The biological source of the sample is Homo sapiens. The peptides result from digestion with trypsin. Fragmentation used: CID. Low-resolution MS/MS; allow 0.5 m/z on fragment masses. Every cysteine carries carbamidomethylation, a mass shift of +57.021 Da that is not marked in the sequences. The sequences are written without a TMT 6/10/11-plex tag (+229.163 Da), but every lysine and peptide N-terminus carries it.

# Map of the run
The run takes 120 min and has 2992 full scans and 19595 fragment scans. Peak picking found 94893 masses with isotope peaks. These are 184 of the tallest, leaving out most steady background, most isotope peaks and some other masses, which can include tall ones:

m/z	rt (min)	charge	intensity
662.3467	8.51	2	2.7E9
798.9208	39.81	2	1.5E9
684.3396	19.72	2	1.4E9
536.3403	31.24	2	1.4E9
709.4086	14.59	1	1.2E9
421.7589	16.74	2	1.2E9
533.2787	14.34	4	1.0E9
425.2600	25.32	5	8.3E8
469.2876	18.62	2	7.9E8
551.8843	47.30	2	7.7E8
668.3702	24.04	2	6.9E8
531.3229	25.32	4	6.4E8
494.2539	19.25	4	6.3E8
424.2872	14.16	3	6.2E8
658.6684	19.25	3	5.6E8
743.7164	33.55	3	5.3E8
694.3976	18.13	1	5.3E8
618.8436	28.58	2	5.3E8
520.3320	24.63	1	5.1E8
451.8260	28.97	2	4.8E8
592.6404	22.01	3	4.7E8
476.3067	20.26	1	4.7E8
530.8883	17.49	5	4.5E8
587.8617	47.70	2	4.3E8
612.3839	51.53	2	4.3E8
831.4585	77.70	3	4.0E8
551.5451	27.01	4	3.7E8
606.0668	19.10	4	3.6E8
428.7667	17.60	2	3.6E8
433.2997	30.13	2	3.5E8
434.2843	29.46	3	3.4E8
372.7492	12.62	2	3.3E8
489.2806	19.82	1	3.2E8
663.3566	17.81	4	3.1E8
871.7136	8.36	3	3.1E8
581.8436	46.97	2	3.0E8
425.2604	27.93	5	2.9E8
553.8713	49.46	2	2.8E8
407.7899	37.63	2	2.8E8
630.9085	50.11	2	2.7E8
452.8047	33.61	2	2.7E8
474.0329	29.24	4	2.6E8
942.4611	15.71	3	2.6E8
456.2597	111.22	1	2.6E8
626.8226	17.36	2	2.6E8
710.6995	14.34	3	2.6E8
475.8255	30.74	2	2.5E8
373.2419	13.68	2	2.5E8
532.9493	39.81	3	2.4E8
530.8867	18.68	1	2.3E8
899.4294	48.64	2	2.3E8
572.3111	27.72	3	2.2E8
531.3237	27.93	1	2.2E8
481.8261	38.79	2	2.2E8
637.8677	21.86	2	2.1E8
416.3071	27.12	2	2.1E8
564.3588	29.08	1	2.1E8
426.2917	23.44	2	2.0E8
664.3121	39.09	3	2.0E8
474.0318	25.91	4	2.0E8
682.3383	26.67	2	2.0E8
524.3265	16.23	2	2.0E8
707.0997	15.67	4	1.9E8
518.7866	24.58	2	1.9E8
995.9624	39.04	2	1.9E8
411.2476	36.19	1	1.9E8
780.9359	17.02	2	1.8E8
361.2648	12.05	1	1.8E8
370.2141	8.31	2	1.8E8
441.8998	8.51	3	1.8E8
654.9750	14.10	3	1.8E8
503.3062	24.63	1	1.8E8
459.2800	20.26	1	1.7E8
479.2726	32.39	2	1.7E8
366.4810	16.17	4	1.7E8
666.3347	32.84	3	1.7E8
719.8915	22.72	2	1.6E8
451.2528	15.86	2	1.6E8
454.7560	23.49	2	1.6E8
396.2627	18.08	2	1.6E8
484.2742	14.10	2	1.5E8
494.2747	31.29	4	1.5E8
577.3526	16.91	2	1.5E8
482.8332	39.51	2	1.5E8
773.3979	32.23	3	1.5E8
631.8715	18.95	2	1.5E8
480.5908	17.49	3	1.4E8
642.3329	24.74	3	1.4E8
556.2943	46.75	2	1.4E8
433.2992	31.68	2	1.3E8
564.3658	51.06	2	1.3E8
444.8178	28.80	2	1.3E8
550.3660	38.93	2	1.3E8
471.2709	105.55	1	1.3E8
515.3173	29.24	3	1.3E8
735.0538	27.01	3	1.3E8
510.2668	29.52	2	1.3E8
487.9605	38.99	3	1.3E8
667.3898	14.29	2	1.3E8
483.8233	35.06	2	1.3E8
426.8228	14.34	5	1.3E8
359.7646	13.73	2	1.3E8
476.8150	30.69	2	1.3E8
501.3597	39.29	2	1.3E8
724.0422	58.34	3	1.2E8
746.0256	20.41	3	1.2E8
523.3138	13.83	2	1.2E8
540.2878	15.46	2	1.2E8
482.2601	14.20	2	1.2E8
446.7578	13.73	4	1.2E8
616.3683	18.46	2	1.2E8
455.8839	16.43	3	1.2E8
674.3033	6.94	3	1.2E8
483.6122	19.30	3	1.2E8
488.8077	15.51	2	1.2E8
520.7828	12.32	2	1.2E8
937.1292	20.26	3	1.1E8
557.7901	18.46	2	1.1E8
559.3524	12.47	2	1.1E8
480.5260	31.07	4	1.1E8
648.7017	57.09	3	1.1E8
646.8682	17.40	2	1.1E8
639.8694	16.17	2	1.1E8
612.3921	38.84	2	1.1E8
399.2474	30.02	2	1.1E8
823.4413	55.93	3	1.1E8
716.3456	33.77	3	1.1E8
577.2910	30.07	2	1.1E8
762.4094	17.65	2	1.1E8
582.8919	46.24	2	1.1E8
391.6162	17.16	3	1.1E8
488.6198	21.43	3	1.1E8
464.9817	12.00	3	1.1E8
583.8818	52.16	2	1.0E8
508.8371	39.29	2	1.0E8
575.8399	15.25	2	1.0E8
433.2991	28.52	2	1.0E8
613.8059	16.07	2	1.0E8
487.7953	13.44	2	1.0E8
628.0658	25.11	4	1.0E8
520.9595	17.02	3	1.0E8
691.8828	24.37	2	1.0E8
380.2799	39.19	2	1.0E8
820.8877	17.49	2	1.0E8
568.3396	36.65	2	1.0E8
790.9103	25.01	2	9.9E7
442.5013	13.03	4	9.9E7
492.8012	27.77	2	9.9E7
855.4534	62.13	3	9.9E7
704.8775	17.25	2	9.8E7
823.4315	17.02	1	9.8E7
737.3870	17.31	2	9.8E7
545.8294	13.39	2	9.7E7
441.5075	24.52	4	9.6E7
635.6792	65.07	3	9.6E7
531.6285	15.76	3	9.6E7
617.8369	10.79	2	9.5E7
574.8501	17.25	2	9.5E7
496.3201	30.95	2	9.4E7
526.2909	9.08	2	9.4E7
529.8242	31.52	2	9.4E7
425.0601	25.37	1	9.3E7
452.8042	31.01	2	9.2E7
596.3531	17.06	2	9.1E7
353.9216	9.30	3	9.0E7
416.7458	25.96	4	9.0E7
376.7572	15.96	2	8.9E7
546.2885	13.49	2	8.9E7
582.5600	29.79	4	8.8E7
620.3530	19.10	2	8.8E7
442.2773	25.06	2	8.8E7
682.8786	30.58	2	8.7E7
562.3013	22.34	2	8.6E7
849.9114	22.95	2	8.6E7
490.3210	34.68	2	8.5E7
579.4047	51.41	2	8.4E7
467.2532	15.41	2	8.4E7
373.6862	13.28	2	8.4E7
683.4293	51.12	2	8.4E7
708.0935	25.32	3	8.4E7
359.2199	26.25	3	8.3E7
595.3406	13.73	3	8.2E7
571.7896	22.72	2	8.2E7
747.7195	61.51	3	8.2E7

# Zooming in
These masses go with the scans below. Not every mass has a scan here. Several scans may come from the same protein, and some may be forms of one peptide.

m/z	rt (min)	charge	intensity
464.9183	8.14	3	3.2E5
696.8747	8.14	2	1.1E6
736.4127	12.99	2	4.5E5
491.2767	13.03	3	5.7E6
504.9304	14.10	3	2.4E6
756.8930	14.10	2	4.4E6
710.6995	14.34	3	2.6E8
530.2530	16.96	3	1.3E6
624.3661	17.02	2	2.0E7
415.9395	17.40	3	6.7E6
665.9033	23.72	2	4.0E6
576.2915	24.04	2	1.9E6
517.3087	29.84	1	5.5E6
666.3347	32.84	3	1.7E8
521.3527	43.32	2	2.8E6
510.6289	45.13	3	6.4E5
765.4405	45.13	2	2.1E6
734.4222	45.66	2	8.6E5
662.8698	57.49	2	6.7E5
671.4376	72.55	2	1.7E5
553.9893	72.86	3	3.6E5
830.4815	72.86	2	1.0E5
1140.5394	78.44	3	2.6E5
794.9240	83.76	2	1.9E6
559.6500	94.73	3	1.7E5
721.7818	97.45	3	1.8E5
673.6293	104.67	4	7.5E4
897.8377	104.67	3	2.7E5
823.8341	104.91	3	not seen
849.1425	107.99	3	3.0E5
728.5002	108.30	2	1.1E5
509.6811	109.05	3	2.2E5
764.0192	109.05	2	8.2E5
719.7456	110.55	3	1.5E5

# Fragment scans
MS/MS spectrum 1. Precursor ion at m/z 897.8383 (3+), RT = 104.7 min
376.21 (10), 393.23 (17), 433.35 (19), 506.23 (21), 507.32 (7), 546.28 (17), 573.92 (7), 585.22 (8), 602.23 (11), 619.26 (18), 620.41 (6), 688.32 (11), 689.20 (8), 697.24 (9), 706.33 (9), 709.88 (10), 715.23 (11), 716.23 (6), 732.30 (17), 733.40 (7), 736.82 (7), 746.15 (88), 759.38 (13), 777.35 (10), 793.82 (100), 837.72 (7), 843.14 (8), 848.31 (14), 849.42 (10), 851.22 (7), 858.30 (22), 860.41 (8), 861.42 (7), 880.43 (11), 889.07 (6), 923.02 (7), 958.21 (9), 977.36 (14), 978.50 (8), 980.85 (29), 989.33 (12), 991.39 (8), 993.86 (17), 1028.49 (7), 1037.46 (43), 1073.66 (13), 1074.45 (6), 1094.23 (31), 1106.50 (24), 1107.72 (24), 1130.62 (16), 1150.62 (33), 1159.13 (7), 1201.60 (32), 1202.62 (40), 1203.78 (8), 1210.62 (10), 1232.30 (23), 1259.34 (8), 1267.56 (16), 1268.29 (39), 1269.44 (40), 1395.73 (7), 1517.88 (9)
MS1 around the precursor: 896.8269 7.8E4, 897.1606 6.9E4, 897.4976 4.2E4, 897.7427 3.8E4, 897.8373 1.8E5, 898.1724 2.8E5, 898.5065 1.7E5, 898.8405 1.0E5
Possible peptides: {"YLLSAAEEIRDPLMQWLGK": "99%"}
From: Biotin--protein ligase (HLCS, P50747)
Marked peaks:
376.21: y1
393.23: b1
433.35: y2
506.23: b2
507.32: b2 iso1
546.28: y3
619.26: b3
620.41: b3 iso1
688.32: b10 2+ or b4-H2O
706.33: b4
732.30: y4
733.40: y4 iso1
746.15: b11 2+
759.38: b5-H2O
777.35: b5
793.82: y11 2+
848.31: b6
851.22: b13 2+
858.30: y12 2+
860.41: y5
958.21: y14 2+
977.36: b7
978.50: b7 iso1
980.85: b15 2+
991.39: y6
993.86: y15 2+
1037.46: y16 2+
1073.66: b16 2+
1106.50: b8
1150.62: y18 2+
1201.60: y8

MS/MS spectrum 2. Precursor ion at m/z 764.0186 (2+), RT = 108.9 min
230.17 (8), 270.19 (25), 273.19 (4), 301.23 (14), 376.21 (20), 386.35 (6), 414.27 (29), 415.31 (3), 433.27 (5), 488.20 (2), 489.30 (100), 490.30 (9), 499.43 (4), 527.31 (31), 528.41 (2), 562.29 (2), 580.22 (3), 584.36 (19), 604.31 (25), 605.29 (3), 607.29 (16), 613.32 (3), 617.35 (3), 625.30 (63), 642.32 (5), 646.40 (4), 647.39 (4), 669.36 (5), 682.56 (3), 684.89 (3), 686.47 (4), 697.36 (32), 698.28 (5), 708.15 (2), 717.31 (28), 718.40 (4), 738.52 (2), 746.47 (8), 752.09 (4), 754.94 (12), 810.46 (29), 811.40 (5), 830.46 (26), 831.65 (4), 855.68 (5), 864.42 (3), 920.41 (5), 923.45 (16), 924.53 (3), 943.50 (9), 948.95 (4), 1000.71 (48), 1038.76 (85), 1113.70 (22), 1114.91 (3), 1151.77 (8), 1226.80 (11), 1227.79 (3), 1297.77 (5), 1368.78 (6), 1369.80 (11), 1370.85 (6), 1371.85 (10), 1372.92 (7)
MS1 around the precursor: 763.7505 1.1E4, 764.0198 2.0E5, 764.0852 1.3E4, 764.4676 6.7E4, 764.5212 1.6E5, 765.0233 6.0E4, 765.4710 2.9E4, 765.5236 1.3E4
Possible peptides: {"ALLGLLLDLK": "99%"}
From: Plasma membrane calcium-transporting ATPase 1 (ATP2B1, P20020)
Marked peaks:
273.19: a1
301.23: b1
376.21: y1
386.35: a2
414.27: b2
415.31: b2 iso1
489.30: y2
490.30: y2 iso1
499.43: a3
527.31: b3
528.41: b3 iso1
584.36: b4
604.31: y3
605.29: y3 iso1
697.36: b5
698.28: b5 iso1
717.31: y4
718.40: y4 iso1
754.94: prec-H2O 2+
810.46: b6
811.40: b6 iso1
830.46: y5
831.65: y5 iso1
923.45: b7
924.53: b7 iso1
943.50: y6
1000.71: y7
1038.76: b8
1113.70: y8
1151.77: b9
1226.80: y9
1227.79: y9 iso1

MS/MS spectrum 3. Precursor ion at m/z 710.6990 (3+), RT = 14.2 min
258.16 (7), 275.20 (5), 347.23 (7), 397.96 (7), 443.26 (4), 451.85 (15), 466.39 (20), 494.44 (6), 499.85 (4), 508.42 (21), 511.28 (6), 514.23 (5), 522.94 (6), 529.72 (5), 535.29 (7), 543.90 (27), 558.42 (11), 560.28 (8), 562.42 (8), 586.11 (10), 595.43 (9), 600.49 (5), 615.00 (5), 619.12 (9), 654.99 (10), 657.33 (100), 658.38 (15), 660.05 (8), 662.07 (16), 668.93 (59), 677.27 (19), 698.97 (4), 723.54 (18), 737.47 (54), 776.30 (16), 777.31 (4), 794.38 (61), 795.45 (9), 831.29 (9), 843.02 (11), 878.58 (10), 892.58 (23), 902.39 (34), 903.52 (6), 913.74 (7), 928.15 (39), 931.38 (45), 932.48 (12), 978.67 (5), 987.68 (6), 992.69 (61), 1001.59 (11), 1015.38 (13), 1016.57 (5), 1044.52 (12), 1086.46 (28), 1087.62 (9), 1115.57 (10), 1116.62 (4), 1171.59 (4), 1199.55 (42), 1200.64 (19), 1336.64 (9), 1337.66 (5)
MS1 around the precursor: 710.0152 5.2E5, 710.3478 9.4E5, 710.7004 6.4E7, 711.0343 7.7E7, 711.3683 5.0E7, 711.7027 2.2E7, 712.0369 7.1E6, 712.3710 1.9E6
Possible peptides: none found

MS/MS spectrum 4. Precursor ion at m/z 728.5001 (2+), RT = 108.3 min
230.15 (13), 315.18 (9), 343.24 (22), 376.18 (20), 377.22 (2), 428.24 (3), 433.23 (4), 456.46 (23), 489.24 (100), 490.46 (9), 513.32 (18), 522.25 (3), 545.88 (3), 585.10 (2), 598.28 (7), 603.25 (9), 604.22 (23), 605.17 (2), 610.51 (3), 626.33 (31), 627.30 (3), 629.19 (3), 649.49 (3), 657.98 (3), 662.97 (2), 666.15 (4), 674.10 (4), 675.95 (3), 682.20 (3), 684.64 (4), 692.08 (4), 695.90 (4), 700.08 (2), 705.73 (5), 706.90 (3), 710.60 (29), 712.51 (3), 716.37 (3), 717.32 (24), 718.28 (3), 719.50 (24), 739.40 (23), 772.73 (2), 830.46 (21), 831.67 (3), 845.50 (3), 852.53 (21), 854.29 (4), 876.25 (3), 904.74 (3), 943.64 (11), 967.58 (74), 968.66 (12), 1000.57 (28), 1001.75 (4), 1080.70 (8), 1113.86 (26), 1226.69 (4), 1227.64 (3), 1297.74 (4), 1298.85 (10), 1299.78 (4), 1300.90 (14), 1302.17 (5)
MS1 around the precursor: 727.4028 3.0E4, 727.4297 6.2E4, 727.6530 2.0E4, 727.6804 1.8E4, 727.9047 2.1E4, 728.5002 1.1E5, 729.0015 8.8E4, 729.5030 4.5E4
Relative to scan 2, the neutral mass is about 71.04 Da lighter. Shared peaks include that scan's y1, y2, y3, y4, y5, y6, y7 and y8. Shifted by that mass: scan 2's b2 to 343.24 (b1 here), b4 to 513.32 (b3 here), b5 to 626.33 (b4 here), b6 to 739.40 (b5 here), b7 to 852.53 (b6 here).
Possible peptides: {"LLGLLLDLK": "99%"}
From: Plasma membrane calcium-transporting ATPase 1 (ATP2B1, P20020)
Marked peaks:
315.18: a1
343.24: b1
376.18: y1
377.22: y1 iso1
428.24: a2
489.24: y2
513.32: b3
604.22: y3
605.17: y3 iso1
626.33: b4
627.30: b4 iso1
717.32: y4
718.28: y4 iso1
719.50: prec-H2O 2+
739.40: b5
830.46: y5
852.53: b6
943.64: y6
967.58: b7
968.66: b7 iso1
1000.57: y7
1001.75: y7 iso1
1080.70: b8
1113.86: y8

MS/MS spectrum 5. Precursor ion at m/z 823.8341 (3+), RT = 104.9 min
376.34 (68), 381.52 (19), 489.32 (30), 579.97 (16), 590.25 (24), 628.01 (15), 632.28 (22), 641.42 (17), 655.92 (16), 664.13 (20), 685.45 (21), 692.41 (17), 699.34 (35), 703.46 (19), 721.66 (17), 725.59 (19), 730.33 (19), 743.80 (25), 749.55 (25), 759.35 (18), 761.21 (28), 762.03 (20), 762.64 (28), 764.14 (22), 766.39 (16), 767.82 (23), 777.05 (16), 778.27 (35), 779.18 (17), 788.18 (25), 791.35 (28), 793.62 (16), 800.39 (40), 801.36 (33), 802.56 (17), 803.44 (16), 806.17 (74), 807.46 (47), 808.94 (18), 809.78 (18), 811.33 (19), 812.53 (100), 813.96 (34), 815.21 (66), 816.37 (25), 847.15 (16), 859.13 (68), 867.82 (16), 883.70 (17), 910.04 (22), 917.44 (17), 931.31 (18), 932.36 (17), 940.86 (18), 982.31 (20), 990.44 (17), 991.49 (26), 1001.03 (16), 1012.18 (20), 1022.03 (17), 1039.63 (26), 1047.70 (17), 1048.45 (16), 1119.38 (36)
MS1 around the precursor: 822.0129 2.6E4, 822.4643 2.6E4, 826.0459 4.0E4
Possible peptides: {"LKAEDASGREHLITLK isolated at M+1": "40%", "TGQINGDLLIYHVLLTLK": "20%"}
Marked peaks under the best match:
376.34: y1
489.32: y2
590.25: y3
703.46: y4
883.70: b12 2+
990.44: b14 2+

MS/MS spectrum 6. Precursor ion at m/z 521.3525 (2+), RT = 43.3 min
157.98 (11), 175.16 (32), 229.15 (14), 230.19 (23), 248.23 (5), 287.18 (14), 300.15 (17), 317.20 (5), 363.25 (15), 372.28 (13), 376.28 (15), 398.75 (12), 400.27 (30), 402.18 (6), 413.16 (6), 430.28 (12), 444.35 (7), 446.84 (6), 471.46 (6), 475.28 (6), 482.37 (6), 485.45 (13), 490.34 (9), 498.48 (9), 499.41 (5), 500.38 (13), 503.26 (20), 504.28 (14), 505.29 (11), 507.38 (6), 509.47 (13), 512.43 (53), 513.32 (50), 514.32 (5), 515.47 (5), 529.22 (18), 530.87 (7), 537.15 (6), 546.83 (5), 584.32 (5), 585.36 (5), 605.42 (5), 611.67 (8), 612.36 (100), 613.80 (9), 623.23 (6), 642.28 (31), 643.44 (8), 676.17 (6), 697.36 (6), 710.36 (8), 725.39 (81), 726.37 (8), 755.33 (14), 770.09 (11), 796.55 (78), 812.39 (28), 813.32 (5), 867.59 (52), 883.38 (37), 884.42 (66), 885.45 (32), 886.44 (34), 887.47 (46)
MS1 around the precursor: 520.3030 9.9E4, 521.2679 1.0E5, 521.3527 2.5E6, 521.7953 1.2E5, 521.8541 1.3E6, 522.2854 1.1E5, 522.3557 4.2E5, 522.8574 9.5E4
Possible peptides: {"GLIVIAAR": "99%"}
From: Biotin--protein ligase (HLCS, P50747)
Marked peaks:
157.98: y1-NH3
175.16: y1
229.15: y2-NH3
287.18: b1
300.15: y3-NH3
317.20: y3
372.28: a2
400.27: b2
413.16: y4-NH3
430.28: y4
485.45: a3
512.43: prec-H2O 2+
529.22: y5
584.32: a4
612.36: b4
642.28: y6
643.44: y6 iso1
725.39: b5
726.37: b5 iso1
755.33: y7
796.55: b6
867.59: b7

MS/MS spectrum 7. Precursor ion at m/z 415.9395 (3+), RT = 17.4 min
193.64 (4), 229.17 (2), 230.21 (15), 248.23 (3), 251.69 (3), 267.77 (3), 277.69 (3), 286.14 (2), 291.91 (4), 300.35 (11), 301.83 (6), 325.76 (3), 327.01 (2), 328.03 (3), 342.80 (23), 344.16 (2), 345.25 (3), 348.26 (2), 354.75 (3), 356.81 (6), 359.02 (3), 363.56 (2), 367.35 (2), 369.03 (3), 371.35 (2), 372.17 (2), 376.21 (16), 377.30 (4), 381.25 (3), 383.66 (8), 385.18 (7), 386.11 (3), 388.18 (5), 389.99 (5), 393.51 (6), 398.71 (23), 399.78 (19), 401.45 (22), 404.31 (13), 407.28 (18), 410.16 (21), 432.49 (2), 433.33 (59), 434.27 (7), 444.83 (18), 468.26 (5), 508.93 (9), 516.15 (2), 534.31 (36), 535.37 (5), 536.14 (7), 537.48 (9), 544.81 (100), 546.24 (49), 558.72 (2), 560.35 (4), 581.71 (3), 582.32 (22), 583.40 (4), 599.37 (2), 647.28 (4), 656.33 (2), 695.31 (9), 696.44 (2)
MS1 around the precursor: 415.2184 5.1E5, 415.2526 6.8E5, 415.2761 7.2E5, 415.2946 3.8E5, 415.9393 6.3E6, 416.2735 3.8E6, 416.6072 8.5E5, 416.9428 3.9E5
Possible peptides: {"RVNLTGK": "99%"}
From: Biotin--protein ligase (HLCS, P50747)
Marked peaks:
300.35: b3 2+
376.21: y1
377.30: y1 iso1
398.71: b5-NH3 2+ or b5-H2O 2+
407.28: b5 2+
410.16: prec-H2O 3+
433.33: y2
434.27: y2 iso1
534.31: y3
535.37: y3 iso1
582.32: b3-NH3
583.40: b3-NH3 iso1
599.37: b3

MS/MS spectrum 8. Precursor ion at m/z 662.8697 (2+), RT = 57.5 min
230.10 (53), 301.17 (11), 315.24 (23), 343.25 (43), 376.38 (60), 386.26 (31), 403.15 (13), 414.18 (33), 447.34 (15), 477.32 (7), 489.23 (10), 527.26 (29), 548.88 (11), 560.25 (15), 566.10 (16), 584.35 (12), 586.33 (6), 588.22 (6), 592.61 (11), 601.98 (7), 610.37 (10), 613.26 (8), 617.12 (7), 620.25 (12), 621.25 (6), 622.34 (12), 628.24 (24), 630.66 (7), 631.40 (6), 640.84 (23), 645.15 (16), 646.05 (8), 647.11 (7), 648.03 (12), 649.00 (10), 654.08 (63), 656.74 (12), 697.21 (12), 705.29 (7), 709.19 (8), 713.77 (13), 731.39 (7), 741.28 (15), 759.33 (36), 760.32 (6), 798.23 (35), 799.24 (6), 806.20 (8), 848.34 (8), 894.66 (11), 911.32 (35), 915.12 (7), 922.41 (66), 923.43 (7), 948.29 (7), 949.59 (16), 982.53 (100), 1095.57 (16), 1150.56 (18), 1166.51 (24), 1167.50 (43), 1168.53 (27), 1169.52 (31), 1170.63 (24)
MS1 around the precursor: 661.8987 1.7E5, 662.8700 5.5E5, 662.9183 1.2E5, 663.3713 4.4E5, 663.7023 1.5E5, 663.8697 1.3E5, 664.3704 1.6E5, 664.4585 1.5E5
Possible peptides: {"IALTMYPMR": "99%"}
From: Eukaryotic translation initiation factor 3 subunit L (EIF3L, Q9Y262)
Marked peaks:
315.24: a1
343.25: b1
386.26: a2
403.15: y3
414.18: b2
527.26: b3
566.10: y4
610.37: b4-H2O
628.24: b4
654.08: prec-H2O 2+
697.21: y5
731.39: a5
741.28: b5-H2O
759.33: b5
760.32: b5 iso1
798.23: y6
799.24: y6 iso1
911.32: y7
922.41: b6
923.43: b6 iso1
982.53: y8
1150.56: b8

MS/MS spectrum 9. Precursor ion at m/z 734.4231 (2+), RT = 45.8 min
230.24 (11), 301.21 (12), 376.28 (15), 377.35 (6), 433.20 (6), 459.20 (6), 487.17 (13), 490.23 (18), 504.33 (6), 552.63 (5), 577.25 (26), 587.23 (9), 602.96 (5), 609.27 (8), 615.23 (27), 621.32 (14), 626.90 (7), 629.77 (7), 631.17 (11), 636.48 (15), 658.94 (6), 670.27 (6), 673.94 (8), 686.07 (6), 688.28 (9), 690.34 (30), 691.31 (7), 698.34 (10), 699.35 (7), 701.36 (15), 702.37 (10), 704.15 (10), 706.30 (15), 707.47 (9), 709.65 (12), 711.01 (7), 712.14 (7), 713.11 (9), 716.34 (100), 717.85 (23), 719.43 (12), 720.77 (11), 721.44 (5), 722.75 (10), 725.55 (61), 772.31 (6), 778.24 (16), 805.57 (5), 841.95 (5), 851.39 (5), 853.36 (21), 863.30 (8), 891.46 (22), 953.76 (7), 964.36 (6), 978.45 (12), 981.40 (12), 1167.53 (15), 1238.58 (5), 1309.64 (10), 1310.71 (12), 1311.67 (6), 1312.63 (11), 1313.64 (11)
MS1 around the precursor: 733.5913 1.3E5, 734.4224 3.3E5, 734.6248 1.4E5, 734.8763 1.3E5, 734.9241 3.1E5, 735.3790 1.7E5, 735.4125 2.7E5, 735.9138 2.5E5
Possible peptides: {"AWQYLSGGK": "99%"}
From: TBC1 domain family member 10A (TBC1D10A, Q9BXI6)
Marked peaks:
301.21: b1
376.28: y1
433.20: y2
459.20: a2
487.17: b2
490.23: y3
577.25: y4
587.23: a3
615.23: b3
690.34: y5
691.31: y5 iso1
725.55: prec-H2O 2+
778.24: b4
853.36: y6
891.46: b5
964.36: y7-NH3
978.45: b6
981.40: y7
1167.53: y8

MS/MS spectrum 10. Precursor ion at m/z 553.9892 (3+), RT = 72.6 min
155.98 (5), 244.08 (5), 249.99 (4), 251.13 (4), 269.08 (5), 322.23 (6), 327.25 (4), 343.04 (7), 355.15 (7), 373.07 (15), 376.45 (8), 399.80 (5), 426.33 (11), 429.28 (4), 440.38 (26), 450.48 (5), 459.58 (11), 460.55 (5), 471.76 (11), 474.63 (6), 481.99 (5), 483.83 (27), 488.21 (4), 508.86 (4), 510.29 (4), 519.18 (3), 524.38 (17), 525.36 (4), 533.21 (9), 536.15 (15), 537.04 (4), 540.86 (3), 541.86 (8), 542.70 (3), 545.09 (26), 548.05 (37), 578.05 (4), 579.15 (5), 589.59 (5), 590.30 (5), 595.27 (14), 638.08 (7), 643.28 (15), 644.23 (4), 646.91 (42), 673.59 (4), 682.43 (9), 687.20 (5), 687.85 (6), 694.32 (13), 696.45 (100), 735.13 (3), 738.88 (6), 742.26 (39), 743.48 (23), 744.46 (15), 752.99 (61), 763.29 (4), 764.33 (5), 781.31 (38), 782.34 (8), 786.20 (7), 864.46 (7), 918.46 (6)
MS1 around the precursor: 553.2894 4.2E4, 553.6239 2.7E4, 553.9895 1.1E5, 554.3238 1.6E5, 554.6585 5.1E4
Possible peptides: {"IWNVHSVLNVLH": "99%"}
From: Eukaryotic translation initiation factor 3 subunit L (EIF3L, Q9Y262)
Marked peaks:
155.98: y1
269.08: y2
440.38: b5 2+
459.58: y8 2+
483.83: b6 2+
524.38: b7-H2O 2+
533.21: b7 2+
548.05: prec-H2O 3+
595.27: y5
643.28: b3
644.23: b3 iso1
646.91: b9 2+
694.32: y6
696.45: b10 2+
742.26: b4
752.99: b11 2+
781.31: y7
782.34: y7 iso1
918.46: y8

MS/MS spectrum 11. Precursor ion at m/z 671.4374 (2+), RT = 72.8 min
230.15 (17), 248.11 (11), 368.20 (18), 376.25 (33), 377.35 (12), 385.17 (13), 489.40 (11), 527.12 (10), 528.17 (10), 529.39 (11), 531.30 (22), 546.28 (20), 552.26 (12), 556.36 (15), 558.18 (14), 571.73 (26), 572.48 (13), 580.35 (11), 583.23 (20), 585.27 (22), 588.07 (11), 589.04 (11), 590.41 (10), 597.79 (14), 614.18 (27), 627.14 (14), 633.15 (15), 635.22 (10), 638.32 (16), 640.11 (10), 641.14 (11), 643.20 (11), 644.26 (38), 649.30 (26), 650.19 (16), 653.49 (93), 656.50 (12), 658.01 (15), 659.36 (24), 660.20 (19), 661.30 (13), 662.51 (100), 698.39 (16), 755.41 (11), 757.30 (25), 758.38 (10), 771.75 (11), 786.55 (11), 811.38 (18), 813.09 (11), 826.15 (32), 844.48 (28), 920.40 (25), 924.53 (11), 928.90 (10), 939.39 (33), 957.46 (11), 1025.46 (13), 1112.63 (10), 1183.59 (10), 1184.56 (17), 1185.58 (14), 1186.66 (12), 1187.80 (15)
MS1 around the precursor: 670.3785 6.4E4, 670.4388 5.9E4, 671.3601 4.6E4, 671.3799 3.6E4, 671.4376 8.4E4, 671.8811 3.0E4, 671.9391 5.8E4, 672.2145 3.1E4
Possible peptides: {"STLLISIPLR": "99%"}
From: Biotin--protein ligase (HLCS, P50747)
Marked peaks:
368.20: y3-NH3
385.17: y3
531.30: b3
585.27: y5
644.26: b4
662.51: prec-H2O 2+
698.39: y6
757.30: b5
758.38: b5 iso1
811.38: y7
844.48: b6
924.53: y8
939.39: b7-H2O
957.46: b7
1025.46: y9

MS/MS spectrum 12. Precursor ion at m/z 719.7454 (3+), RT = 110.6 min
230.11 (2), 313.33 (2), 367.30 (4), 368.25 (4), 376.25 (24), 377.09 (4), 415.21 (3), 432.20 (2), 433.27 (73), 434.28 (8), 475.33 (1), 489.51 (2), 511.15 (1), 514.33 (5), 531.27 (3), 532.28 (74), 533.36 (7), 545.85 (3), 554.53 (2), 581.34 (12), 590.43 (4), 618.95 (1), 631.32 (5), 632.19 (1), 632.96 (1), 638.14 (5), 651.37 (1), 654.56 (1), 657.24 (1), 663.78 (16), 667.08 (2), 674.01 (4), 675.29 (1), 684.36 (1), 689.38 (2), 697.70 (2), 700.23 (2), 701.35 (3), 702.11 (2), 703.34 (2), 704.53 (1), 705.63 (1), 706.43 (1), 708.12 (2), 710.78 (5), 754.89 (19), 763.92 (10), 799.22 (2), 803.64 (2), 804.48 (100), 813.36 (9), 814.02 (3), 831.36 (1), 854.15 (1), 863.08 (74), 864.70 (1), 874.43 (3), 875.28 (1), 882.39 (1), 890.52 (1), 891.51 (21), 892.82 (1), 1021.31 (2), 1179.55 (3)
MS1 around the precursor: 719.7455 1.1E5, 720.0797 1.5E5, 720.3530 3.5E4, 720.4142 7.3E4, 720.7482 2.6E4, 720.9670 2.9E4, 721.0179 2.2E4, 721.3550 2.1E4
Possible peptides: {"LSDESIFSAFLSVVGK": "99%"}
From: Condensin complex subunit 1 (NCAPD2, Q15021)
Marked peaks:
376.25: y1
377.09: y1 iso1
415.21: y2-H2O
433.27: y2
434.28: y2 iso1
514.33: y3-H2O
532.28: y3
533.36: y3 iso1
545.85: b8-H2O 2+
581.34: b9-H2O 2+
590.43: b9 2+
631.32: y4
632.19: y4 iso1
663.78: b10 2+
701.35: y5-NH3
754.89: b12-H2O 2+
763.92: b12 2+
804.48: b13-H2O 2+
813.36: b13 2+
863.08: b14 2+
874.43: b6
875.28: b6 iso1
891.51: b15 2+
1179.55: b9

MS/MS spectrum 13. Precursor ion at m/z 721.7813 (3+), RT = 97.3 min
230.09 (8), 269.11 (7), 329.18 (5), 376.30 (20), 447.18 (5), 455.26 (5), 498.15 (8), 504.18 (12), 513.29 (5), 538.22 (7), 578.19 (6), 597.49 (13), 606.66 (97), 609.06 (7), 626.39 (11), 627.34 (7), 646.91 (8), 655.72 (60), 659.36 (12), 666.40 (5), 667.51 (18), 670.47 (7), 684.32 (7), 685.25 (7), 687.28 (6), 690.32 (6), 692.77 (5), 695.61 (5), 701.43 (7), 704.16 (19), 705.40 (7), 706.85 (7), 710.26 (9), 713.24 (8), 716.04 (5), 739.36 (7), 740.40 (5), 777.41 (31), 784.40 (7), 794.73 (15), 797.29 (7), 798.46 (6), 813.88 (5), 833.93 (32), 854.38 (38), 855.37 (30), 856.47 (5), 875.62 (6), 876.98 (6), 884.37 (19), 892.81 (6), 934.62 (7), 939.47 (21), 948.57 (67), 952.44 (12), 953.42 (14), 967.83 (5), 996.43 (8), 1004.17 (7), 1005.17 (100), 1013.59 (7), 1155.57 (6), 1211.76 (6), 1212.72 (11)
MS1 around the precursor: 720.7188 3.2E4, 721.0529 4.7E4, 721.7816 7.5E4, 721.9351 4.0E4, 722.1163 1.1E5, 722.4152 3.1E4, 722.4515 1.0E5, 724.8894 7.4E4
Possible peptides: {"VLALLDKPPFLTQLH": "99%"}
From: Protein kinase C alpha type (PRKCA, P17252)
Marked peaks:
269.11: y2
329.18: b1
498.15: y4
513.29: b3
597.49: b7-H2O 2+
606.66: b7 2+
626.39: b4
655.72: y9 2+
713.24: y10 2+
739.36: b5
777.41: b10 2+
833.93: b11 2+
854.38: b6
884.37: b12 2+
939.47: b13-NH3 2+ or b13-H2O 2+
948.57: b13 2+
952.44: y8
1211.76: b7

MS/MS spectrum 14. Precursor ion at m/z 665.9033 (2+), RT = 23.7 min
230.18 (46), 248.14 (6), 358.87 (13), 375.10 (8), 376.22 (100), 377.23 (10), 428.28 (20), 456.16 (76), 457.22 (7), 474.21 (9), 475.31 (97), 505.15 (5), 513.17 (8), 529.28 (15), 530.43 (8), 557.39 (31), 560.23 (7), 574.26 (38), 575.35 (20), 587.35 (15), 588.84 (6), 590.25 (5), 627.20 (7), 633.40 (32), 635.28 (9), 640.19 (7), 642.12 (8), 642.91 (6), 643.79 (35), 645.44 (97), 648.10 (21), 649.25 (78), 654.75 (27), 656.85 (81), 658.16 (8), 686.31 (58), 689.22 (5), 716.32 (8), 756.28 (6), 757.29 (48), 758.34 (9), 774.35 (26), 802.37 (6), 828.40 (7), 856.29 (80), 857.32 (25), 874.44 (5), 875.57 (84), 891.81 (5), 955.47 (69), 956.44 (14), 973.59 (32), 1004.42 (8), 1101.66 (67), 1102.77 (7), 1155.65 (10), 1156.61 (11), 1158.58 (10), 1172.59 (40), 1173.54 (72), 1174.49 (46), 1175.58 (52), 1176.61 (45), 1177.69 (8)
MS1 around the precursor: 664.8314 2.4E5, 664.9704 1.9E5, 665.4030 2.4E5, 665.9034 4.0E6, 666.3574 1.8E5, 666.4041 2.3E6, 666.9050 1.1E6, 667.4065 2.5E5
Possible peptides: {"PETEAVVK": "99%"}
From: Spectrin beta chain, non-erythrocytic 1 (SPTBN1, Q01082)
Marked peaks:
376.22: y1
377.23: y1 iso1
428.28: a2
456.16: b2
475.31: y2
529.28: a3
557.39: b3
574.26: y3
645.44: y4
656.85: prec-H2O 2+
686.31: b4
756.28: y5-H2O
757.29: b5
758.34: b5 iso1
774.35: y5
828.40: a6
856.29: b6
857.32: b6 iso1
875.57: y6
955.47: b7
956.44: b7 iso1
1004.42: y7

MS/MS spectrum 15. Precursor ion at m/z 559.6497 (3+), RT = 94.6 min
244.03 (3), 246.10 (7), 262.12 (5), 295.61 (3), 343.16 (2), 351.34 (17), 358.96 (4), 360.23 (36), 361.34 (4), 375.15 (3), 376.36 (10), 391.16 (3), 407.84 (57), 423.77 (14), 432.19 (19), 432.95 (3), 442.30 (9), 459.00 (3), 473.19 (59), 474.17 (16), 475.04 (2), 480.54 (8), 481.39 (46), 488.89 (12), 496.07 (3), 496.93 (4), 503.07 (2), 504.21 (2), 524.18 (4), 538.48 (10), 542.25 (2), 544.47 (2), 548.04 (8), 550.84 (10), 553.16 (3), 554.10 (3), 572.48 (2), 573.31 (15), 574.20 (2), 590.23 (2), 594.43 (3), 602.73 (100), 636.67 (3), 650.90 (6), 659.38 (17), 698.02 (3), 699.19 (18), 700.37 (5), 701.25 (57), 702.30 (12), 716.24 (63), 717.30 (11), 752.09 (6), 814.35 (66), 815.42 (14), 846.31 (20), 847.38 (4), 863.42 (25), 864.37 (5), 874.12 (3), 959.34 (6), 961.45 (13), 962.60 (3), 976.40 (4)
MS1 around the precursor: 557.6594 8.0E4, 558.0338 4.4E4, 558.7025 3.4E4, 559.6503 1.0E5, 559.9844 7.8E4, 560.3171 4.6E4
Possible peptides: {"VLMQLFNEINAR": "99%"}
From: Plasma membrane calcium-transporting ATPase 1 (ATP2B1, P20020)
Marked peaks:
246.10: y2
351.34: b4 2+
360.23: y3
361.34: y3 iso1
407.84: b5 2+
432.19: y7 2+
442.30: b2
473.19: y4
474.17: y4 iso1
481.39: b6 2+
488.89: y8 2+
538.48: b7 2+
573.31: b3
574.20: b3 iso1
602.73: b8 2+
659.38: b9 2+
701.25: b4
702.30: b4 iso1
716.24: y6 or b10 2+
814.35: b5
815.42: b5 iso1
846.31: y7-NH3
847.38: y7-NH3 iso1
863.42: y7
864.37: y7 iso1
961.45: b6
962.60: b6 iso1
976.40: y8

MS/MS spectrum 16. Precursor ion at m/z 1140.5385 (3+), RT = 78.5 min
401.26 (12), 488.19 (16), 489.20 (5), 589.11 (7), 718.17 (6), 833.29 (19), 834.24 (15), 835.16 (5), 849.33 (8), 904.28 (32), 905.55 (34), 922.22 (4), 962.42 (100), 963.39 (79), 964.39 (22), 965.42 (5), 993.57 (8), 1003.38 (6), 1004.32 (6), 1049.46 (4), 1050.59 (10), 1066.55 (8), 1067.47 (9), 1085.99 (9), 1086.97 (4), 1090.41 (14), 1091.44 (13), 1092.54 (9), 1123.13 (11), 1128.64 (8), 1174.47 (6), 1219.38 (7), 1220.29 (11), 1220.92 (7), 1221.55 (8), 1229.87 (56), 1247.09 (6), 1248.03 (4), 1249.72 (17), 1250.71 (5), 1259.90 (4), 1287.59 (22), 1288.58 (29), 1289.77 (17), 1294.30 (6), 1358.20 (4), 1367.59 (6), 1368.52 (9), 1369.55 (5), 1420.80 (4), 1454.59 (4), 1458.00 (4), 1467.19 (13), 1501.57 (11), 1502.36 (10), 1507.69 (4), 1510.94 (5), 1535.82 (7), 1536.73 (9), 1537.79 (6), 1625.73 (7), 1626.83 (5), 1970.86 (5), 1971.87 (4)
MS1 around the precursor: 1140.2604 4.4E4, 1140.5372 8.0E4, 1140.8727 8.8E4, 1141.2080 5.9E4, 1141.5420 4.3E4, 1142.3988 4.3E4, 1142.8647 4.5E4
Possible peptides: {"FASAENIPDLPYDYSSSLESVADETSPER isolated at M+1": "75%"}
From: Biotin--protein ligase (HLCS, P50747), if the peptide is right
Marked peaks:
401.26: y3
488.19: y4
489.20: y4 iso1
589.11: y5
718.17: y6
833.29: y7
849.33: b6
904.28: y8
962.42: b7
1003.38: y9
1066.55: y19 2+
1090.41: y10
1123.13: y20 2+
1174.47: b9
1219.38: y11
1287.59: b10
1367.59: b11-NH3

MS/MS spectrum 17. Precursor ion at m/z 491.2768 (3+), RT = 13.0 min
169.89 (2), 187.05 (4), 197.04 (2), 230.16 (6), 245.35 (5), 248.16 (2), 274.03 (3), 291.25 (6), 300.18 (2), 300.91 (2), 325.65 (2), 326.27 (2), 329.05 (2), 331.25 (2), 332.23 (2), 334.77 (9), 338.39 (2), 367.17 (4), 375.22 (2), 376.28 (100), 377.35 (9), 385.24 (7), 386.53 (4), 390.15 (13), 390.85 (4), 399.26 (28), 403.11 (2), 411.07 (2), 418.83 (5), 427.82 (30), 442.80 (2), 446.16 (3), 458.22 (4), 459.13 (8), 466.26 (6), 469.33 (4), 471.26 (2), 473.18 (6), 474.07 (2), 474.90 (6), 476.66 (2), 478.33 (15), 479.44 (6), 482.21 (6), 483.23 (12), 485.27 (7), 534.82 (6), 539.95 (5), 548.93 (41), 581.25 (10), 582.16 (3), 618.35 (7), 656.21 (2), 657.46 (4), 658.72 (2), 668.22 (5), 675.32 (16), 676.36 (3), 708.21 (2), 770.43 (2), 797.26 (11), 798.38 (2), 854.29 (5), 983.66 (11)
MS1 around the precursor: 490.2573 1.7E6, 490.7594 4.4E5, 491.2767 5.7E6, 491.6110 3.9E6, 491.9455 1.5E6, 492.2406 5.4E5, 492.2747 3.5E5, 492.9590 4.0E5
Possible peptides: {"HVDSEGEIK": "99%"}
From: Biotin--protein ligase (HLCS, P50747)
Marked peaks:
291.25: b3 2+
325.65: b4-H2O 2+
334.77: b4 2+
338.39: y4 2+
367.17: b1
376.28: y1
377.35: y1 iso1
390.15: b5-H2O 2+
399.26: b5 2+
427.82: b6 2+
446.16: y6 2+
466.26: b2
483.23: b7-H2O 2+
548.93: b8 2+
581.25: b3
582.16: b3 iso1
618.35: y3
668.22: b4
675.32: y4
676.36: y4 iso1
797.26: b5
798.38: b5 iso1
854.29: b6

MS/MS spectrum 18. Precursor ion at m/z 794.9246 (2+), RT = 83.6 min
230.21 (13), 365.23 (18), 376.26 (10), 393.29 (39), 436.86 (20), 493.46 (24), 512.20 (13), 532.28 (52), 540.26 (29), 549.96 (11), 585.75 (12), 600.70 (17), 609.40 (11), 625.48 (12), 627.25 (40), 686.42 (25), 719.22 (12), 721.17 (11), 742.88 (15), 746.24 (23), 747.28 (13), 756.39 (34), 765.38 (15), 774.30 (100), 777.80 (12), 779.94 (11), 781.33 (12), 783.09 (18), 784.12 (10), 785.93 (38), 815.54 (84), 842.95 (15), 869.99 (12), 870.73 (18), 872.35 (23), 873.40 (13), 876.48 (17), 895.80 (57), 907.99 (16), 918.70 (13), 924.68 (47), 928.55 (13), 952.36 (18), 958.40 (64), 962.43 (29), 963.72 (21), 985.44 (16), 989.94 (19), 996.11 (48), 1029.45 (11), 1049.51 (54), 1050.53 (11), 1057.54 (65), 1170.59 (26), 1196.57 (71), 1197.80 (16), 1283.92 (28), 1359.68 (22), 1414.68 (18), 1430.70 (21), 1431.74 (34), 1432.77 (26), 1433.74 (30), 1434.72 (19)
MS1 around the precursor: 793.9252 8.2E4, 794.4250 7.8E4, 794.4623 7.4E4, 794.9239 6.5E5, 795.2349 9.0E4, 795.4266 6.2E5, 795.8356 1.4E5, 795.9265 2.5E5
Possible peptides: {"YFSFPGELLMR": "99%"}
From: Excitatory amino acid transporter 1 (SLC1A3, P43003) (or a close relative)
Marked peaks:
365.23: a1
393.29: b1
512.20: a2
532.28: y4
540.26: b2
627.25: b3
756.39: b4-H2O
774.30: b4
785.93: prec-H2O 2+
815.54: y7
928.55: b6
962.43: y8
1029.45: a7
1049.51: y9
1050.53: y9 iso1
1057.54: b7
1170.59: b8
1196.57: y10
1414.68: b10

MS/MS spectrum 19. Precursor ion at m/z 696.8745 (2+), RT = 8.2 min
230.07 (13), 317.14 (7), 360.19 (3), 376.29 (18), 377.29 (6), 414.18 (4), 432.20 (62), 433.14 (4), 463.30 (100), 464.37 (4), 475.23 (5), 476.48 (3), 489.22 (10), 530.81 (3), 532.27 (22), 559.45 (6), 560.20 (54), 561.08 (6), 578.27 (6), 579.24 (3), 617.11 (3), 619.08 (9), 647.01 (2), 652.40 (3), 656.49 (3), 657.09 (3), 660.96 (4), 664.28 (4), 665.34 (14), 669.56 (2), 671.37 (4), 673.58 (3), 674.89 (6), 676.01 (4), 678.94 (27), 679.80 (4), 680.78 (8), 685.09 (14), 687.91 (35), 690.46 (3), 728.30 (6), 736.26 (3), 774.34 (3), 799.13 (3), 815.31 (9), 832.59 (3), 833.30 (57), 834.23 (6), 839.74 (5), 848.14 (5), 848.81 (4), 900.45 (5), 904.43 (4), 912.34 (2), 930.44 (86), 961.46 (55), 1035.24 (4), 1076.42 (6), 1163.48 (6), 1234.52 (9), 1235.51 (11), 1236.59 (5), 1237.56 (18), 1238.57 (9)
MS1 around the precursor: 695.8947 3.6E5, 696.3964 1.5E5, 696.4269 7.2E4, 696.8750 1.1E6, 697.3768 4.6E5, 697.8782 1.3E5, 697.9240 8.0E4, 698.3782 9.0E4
Possible peptides: {"SDGAPASDSK": "99%"}
From: Brain acid soluble protein 1 (BASP1, P80723)
Marked peaks:
317.14: b1
376.29: y1
377.29: y1 iso1
414.18: b2-H2O
432.20: b2
433.14: b2 iso1
463.30: y2
464.37: y2 iso1
489.22: b3
532.27: a4
560.20: b4
561.08: b4 iso1
578.27: y3
579.24: y3 iso1
665.34: y4
687.91: prec-H2O 2+
728.30: b6
815.31: b7
833.30: y6
834.23: y6 iso1
904.43: y7
912.34: b8-H2O
930.44: b8
961.46: y8
1076.42: y9

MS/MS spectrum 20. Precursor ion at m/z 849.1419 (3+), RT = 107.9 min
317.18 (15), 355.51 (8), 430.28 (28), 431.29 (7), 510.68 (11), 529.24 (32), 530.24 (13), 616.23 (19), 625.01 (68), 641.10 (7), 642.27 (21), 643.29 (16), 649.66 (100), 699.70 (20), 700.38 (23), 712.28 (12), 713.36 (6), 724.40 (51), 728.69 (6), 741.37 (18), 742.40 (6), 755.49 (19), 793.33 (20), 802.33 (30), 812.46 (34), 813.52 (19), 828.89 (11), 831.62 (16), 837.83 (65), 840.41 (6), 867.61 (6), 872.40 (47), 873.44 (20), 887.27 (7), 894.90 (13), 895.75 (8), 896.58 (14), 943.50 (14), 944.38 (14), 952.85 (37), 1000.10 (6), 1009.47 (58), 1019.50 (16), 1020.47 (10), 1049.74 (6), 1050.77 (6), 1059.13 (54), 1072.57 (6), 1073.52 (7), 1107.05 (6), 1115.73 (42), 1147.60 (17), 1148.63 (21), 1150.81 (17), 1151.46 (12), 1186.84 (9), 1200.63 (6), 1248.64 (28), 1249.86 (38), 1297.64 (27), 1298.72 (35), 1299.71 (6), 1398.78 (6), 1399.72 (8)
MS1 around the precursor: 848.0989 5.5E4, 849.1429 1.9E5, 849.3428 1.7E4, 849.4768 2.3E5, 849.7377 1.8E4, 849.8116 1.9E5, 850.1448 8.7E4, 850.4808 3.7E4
Against scan 6, the neutral mass is about 1503.71 Da heavier. Recurring here: scan 6's y3, y4, y5, y6 and y7.
Possible peptides: {"LLDGLMFQTPQEMGLIVIAAR": "99%"}
From: Biotin--protein ligase (HLCS, P50747)
Marked peaks:
317.18: y3
430.28: y4
431.29: y4 iso1
529.24: y5
530.24: y5 iso1
625.01: b9 2+
642.27: y6
649.66: y12 2+
700.38: y13 2+
741.37: b5
742.40: b5 iso1
755.49: y7
793.33: b12-H2O 2+ or b12-NH3 2+
802.33: b12 2+
812.46: y8
813.52: y8 iso1
828.89: y15-NH3 2+ or y15-H2O 2+
837.83: y15 2+
867.61: b13 2+
872.40: b6
873.44: b6 iso1
943.50: y9
952.85: b15 2+
1000.10: b16-H2O 2+
1009.47: b16 2+
1019.50: b7
1020.47: b7 iso1
1049.74: b17-H2O 2+
1072.57: y10
1147.60: b8
1150.81: b19 2+
1200.63: y11
1248.64: b9
1297.64: y12
1398.78: y13

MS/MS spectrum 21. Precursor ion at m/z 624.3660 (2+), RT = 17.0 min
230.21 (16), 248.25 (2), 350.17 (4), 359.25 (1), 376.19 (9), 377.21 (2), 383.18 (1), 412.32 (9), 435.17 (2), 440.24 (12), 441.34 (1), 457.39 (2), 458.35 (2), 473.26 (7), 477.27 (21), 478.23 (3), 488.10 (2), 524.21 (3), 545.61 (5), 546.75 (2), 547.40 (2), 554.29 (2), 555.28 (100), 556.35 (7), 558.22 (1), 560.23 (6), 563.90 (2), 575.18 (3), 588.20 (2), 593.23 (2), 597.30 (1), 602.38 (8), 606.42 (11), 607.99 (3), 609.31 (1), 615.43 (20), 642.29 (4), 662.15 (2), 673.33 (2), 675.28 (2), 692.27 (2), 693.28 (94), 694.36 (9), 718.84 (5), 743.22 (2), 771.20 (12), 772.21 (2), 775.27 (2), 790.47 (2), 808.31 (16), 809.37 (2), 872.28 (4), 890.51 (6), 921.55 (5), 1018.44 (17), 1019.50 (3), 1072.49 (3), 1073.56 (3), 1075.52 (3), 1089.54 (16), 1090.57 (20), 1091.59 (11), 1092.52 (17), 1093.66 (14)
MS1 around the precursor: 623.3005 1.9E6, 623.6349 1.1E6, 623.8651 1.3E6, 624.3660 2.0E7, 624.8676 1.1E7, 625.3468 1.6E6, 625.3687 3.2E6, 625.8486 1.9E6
Possible peptides: {"PIDSETK": "99%"}
From: Excitatory amino acid transporter 1 (SLC1A3, P43003)
Marked peaks:
376.19: y1
377.21: y1 iso1
412.32: a2
440.24: b2
441.34: b2 iso1
477.27: y2
478.23: y2 iso1
555.28: b3
556.35: b3 iso1
606.42: y3
615.43: prec-H2O 2+
642.29: b4
675.28: y4-H2O
693.28: y4
694.36: y4 iso1
771.20: b5
772.21: b5 iso1
790.47: y5-H2O
808.31: y5
809.37: y5 iso1
872.28: b6
921.55: y6

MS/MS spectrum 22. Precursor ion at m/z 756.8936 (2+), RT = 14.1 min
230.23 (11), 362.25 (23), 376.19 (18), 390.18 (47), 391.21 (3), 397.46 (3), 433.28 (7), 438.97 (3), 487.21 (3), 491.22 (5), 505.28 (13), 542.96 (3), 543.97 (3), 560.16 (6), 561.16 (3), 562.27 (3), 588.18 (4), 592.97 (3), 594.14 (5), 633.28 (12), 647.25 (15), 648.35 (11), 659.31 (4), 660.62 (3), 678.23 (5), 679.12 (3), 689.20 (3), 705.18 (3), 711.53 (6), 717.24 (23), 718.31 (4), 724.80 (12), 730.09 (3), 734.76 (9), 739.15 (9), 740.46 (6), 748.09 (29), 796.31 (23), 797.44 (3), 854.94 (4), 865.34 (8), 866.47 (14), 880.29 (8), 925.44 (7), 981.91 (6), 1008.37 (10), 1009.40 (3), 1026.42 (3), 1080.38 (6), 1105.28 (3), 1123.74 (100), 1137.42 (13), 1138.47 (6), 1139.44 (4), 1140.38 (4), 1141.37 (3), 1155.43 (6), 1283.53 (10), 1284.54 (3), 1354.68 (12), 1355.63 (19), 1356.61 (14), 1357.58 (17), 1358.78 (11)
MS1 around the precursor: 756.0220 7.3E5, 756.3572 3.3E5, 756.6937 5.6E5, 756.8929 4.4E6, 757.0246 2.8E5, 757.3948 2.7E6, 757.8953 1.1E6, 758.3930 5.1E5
Possible peptides: {"CPTEYQEK": "99%"}
From: G-protein coupled receptor-associated protein LMBRD2 (LMBRD2, Q68DH5)
Marked peaks:
362.25: a1
376.19: y1
390.18: b1
391.21: b1 iso1
505.28: y2
560.16: a3
588.18: b3
633.28: y3
717.24: b4
718.31: b4 iso1
748.09: prec-H2O 2+
796.31: y4
797.44: y4 iso1
880.29: b5
925.44: y5
1008.37: b6
1026.42: y6
1123.74: y7
1137.42: b7
1138.47: b7 iso1

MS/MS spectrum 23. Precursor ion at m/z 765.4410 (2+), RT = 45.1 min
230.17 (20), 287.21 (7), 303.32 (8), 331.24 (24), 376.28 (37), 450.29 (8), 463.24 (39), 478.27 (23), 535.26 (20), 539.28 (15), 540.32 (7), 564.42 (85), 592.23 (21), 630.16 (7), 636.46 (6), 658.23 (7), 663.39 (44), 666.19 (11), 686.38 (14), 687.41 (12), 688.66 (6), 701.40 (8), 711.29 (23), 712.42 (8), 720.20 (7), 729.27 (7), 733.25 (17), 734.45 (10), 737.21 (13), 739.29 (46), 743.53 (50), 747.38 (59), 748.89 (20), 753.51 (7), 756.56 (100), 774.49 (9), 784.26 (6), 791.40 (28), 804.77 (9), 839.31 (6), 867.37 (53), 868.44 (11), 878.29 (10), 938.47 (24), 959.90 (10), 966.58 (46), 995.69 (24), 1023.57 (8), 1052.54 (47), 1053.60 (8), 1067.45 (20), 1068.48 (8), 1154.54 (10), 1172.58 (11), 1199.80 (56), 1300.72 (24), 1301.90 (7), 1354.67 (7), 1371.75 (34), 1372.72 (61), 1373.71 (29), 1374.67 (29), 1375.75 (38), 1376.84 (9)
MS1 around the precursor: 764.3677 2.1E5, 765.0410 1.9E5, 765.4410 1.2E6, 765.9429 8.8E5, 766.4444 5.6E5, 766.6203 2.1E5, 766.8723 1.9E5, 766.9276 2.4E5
Possible peptides: {"TFGGFQVTSK": "99%"}
From: Biotin--protein ligase (HLCS, P50747)
Marked peaks:
303.32: a1
331.24: b1
376.28: y1
450.29: a2
463.24: y2
478.27: b2
535.26: b3
564.42: y3
592.23: b4
663.39: y4
739.29: b5
756.56: prec-H2O 2+
774.49: y5-NH3
791.40: y5
839.31: a6
867.37: b6
868.44: b6 iso1
938.47: y6
966.58: b7
995.69: y7
1052.54: y8
1053.60: y8 iso1
1067.45: b8
1068.48: b8 iso1
1154.54: b9
1199.80: y9

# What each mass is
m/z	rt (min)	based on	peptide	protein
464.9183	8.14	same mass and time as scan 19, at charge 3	SDGAPASDSK	BASP1
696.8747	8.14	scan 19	SDGAPASDSK	BASP1
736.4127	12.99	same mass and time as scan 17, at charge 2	HVDSEGEIK	HLCS
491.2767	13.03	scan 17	HVDSEGEIK	HLCS
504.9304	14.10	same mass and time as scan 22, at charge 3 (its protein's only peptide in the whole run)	CPTEYQEK	LMBRD2 (rests on one peptide)
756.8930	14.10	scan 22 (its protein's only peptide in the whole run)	CPTEYQEK	LMBRD2 (rests on one peptide)
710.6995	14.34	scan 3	unknown	-
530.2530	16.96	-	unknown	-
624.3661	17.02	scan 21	PIDSETK	SLC1A3
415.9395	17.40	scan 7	RVNLTGK	HLCS
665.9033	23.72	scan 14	PETEAVVK	SPTBN1
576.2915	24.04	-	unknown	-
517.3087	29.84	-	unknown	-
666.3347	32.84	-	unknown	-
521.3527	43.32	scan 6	GLIVIAAR	HLCS
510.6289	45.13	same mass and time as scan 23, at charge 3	TFGGFQVTSK	HLCS
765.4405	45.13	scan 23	TFGGFQVTSK	HLCS
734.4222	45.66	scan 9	AWQYLSGGK	TBC1D10A
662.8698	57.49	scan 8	IALTMYPMR	EIF3L
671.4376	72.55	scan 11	STLLISIPLR	HLCS
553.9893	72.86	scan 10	IWNVHSVLNVLH	EIF3L
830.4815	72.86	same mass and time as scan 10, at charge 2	IWNVHSVLNVLH	EIF3L
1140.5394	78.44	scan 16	FASAENIPDLPYDYSSSLESVADETSPER isolated at M+1 (uncertain)	HLCS, if the peptide is right
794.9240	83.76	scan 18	YFSFPGELLMR	SLC1A3 (or a close relative)
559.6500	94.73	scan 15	VLMQLFNEINAR	ATP2B1
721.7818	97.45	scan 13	VLALLDKPPFLTQLH	PRKCA
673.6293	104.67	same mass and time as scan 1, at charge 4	YLLSAAEEIRDPLMQWLGK	HLCS
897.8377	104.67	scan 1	YLLSAAEEIRDPLMQWLGK	HLCS
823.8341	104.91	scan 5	LKAEDASGREHLITLK isolated at M+1 (only a guess)	-
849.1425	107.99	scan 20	LLDGLMFQTPQEMGLIVIAAR	HLCS
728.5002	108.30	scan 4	LLGLLLDLK	ATP2B1
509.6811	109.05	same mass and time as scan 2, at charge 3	ALLGLLLDLK	ATP2B1
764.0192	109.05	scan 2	ALLGLLLDLK	ATP2B1
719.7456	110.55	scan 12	LSDESIFSAFLSVVGK	NCAPD2

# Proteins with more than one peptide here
- Scans 1, 6, 7, 11, 17, 20 and 23: 7 peptides of Biotin--protein ligase (HLCS, P50747). These scans cover residues 154-160, 251-260, 387-414, 481-501 and 522-531 of its 726 residues. Scan 16 may belong here too.
- Scans 2, 4 and 15: 3 peptides of Plasma membrane calcium-transporting ATPase 1 (ATP2B1, P20020). These scans cover residues 548-557 and 980-991 of its 1220 residues.
- Scans 8 and 10: 2 peptides of Eukaryotic translation initiation factor 3 subunit L (EIF3L, Q9Y262). These scans cover residues 221-232 and 373-381 of its 564 residues.
- Scans 18 and 21: 2 peptides of Excitatory amino acid transporter 1 (SLC1A3, P43003). These scans cover residues 80-90 and 535-541 of its 542 residues. 1 of the peptides could also come from a close relative.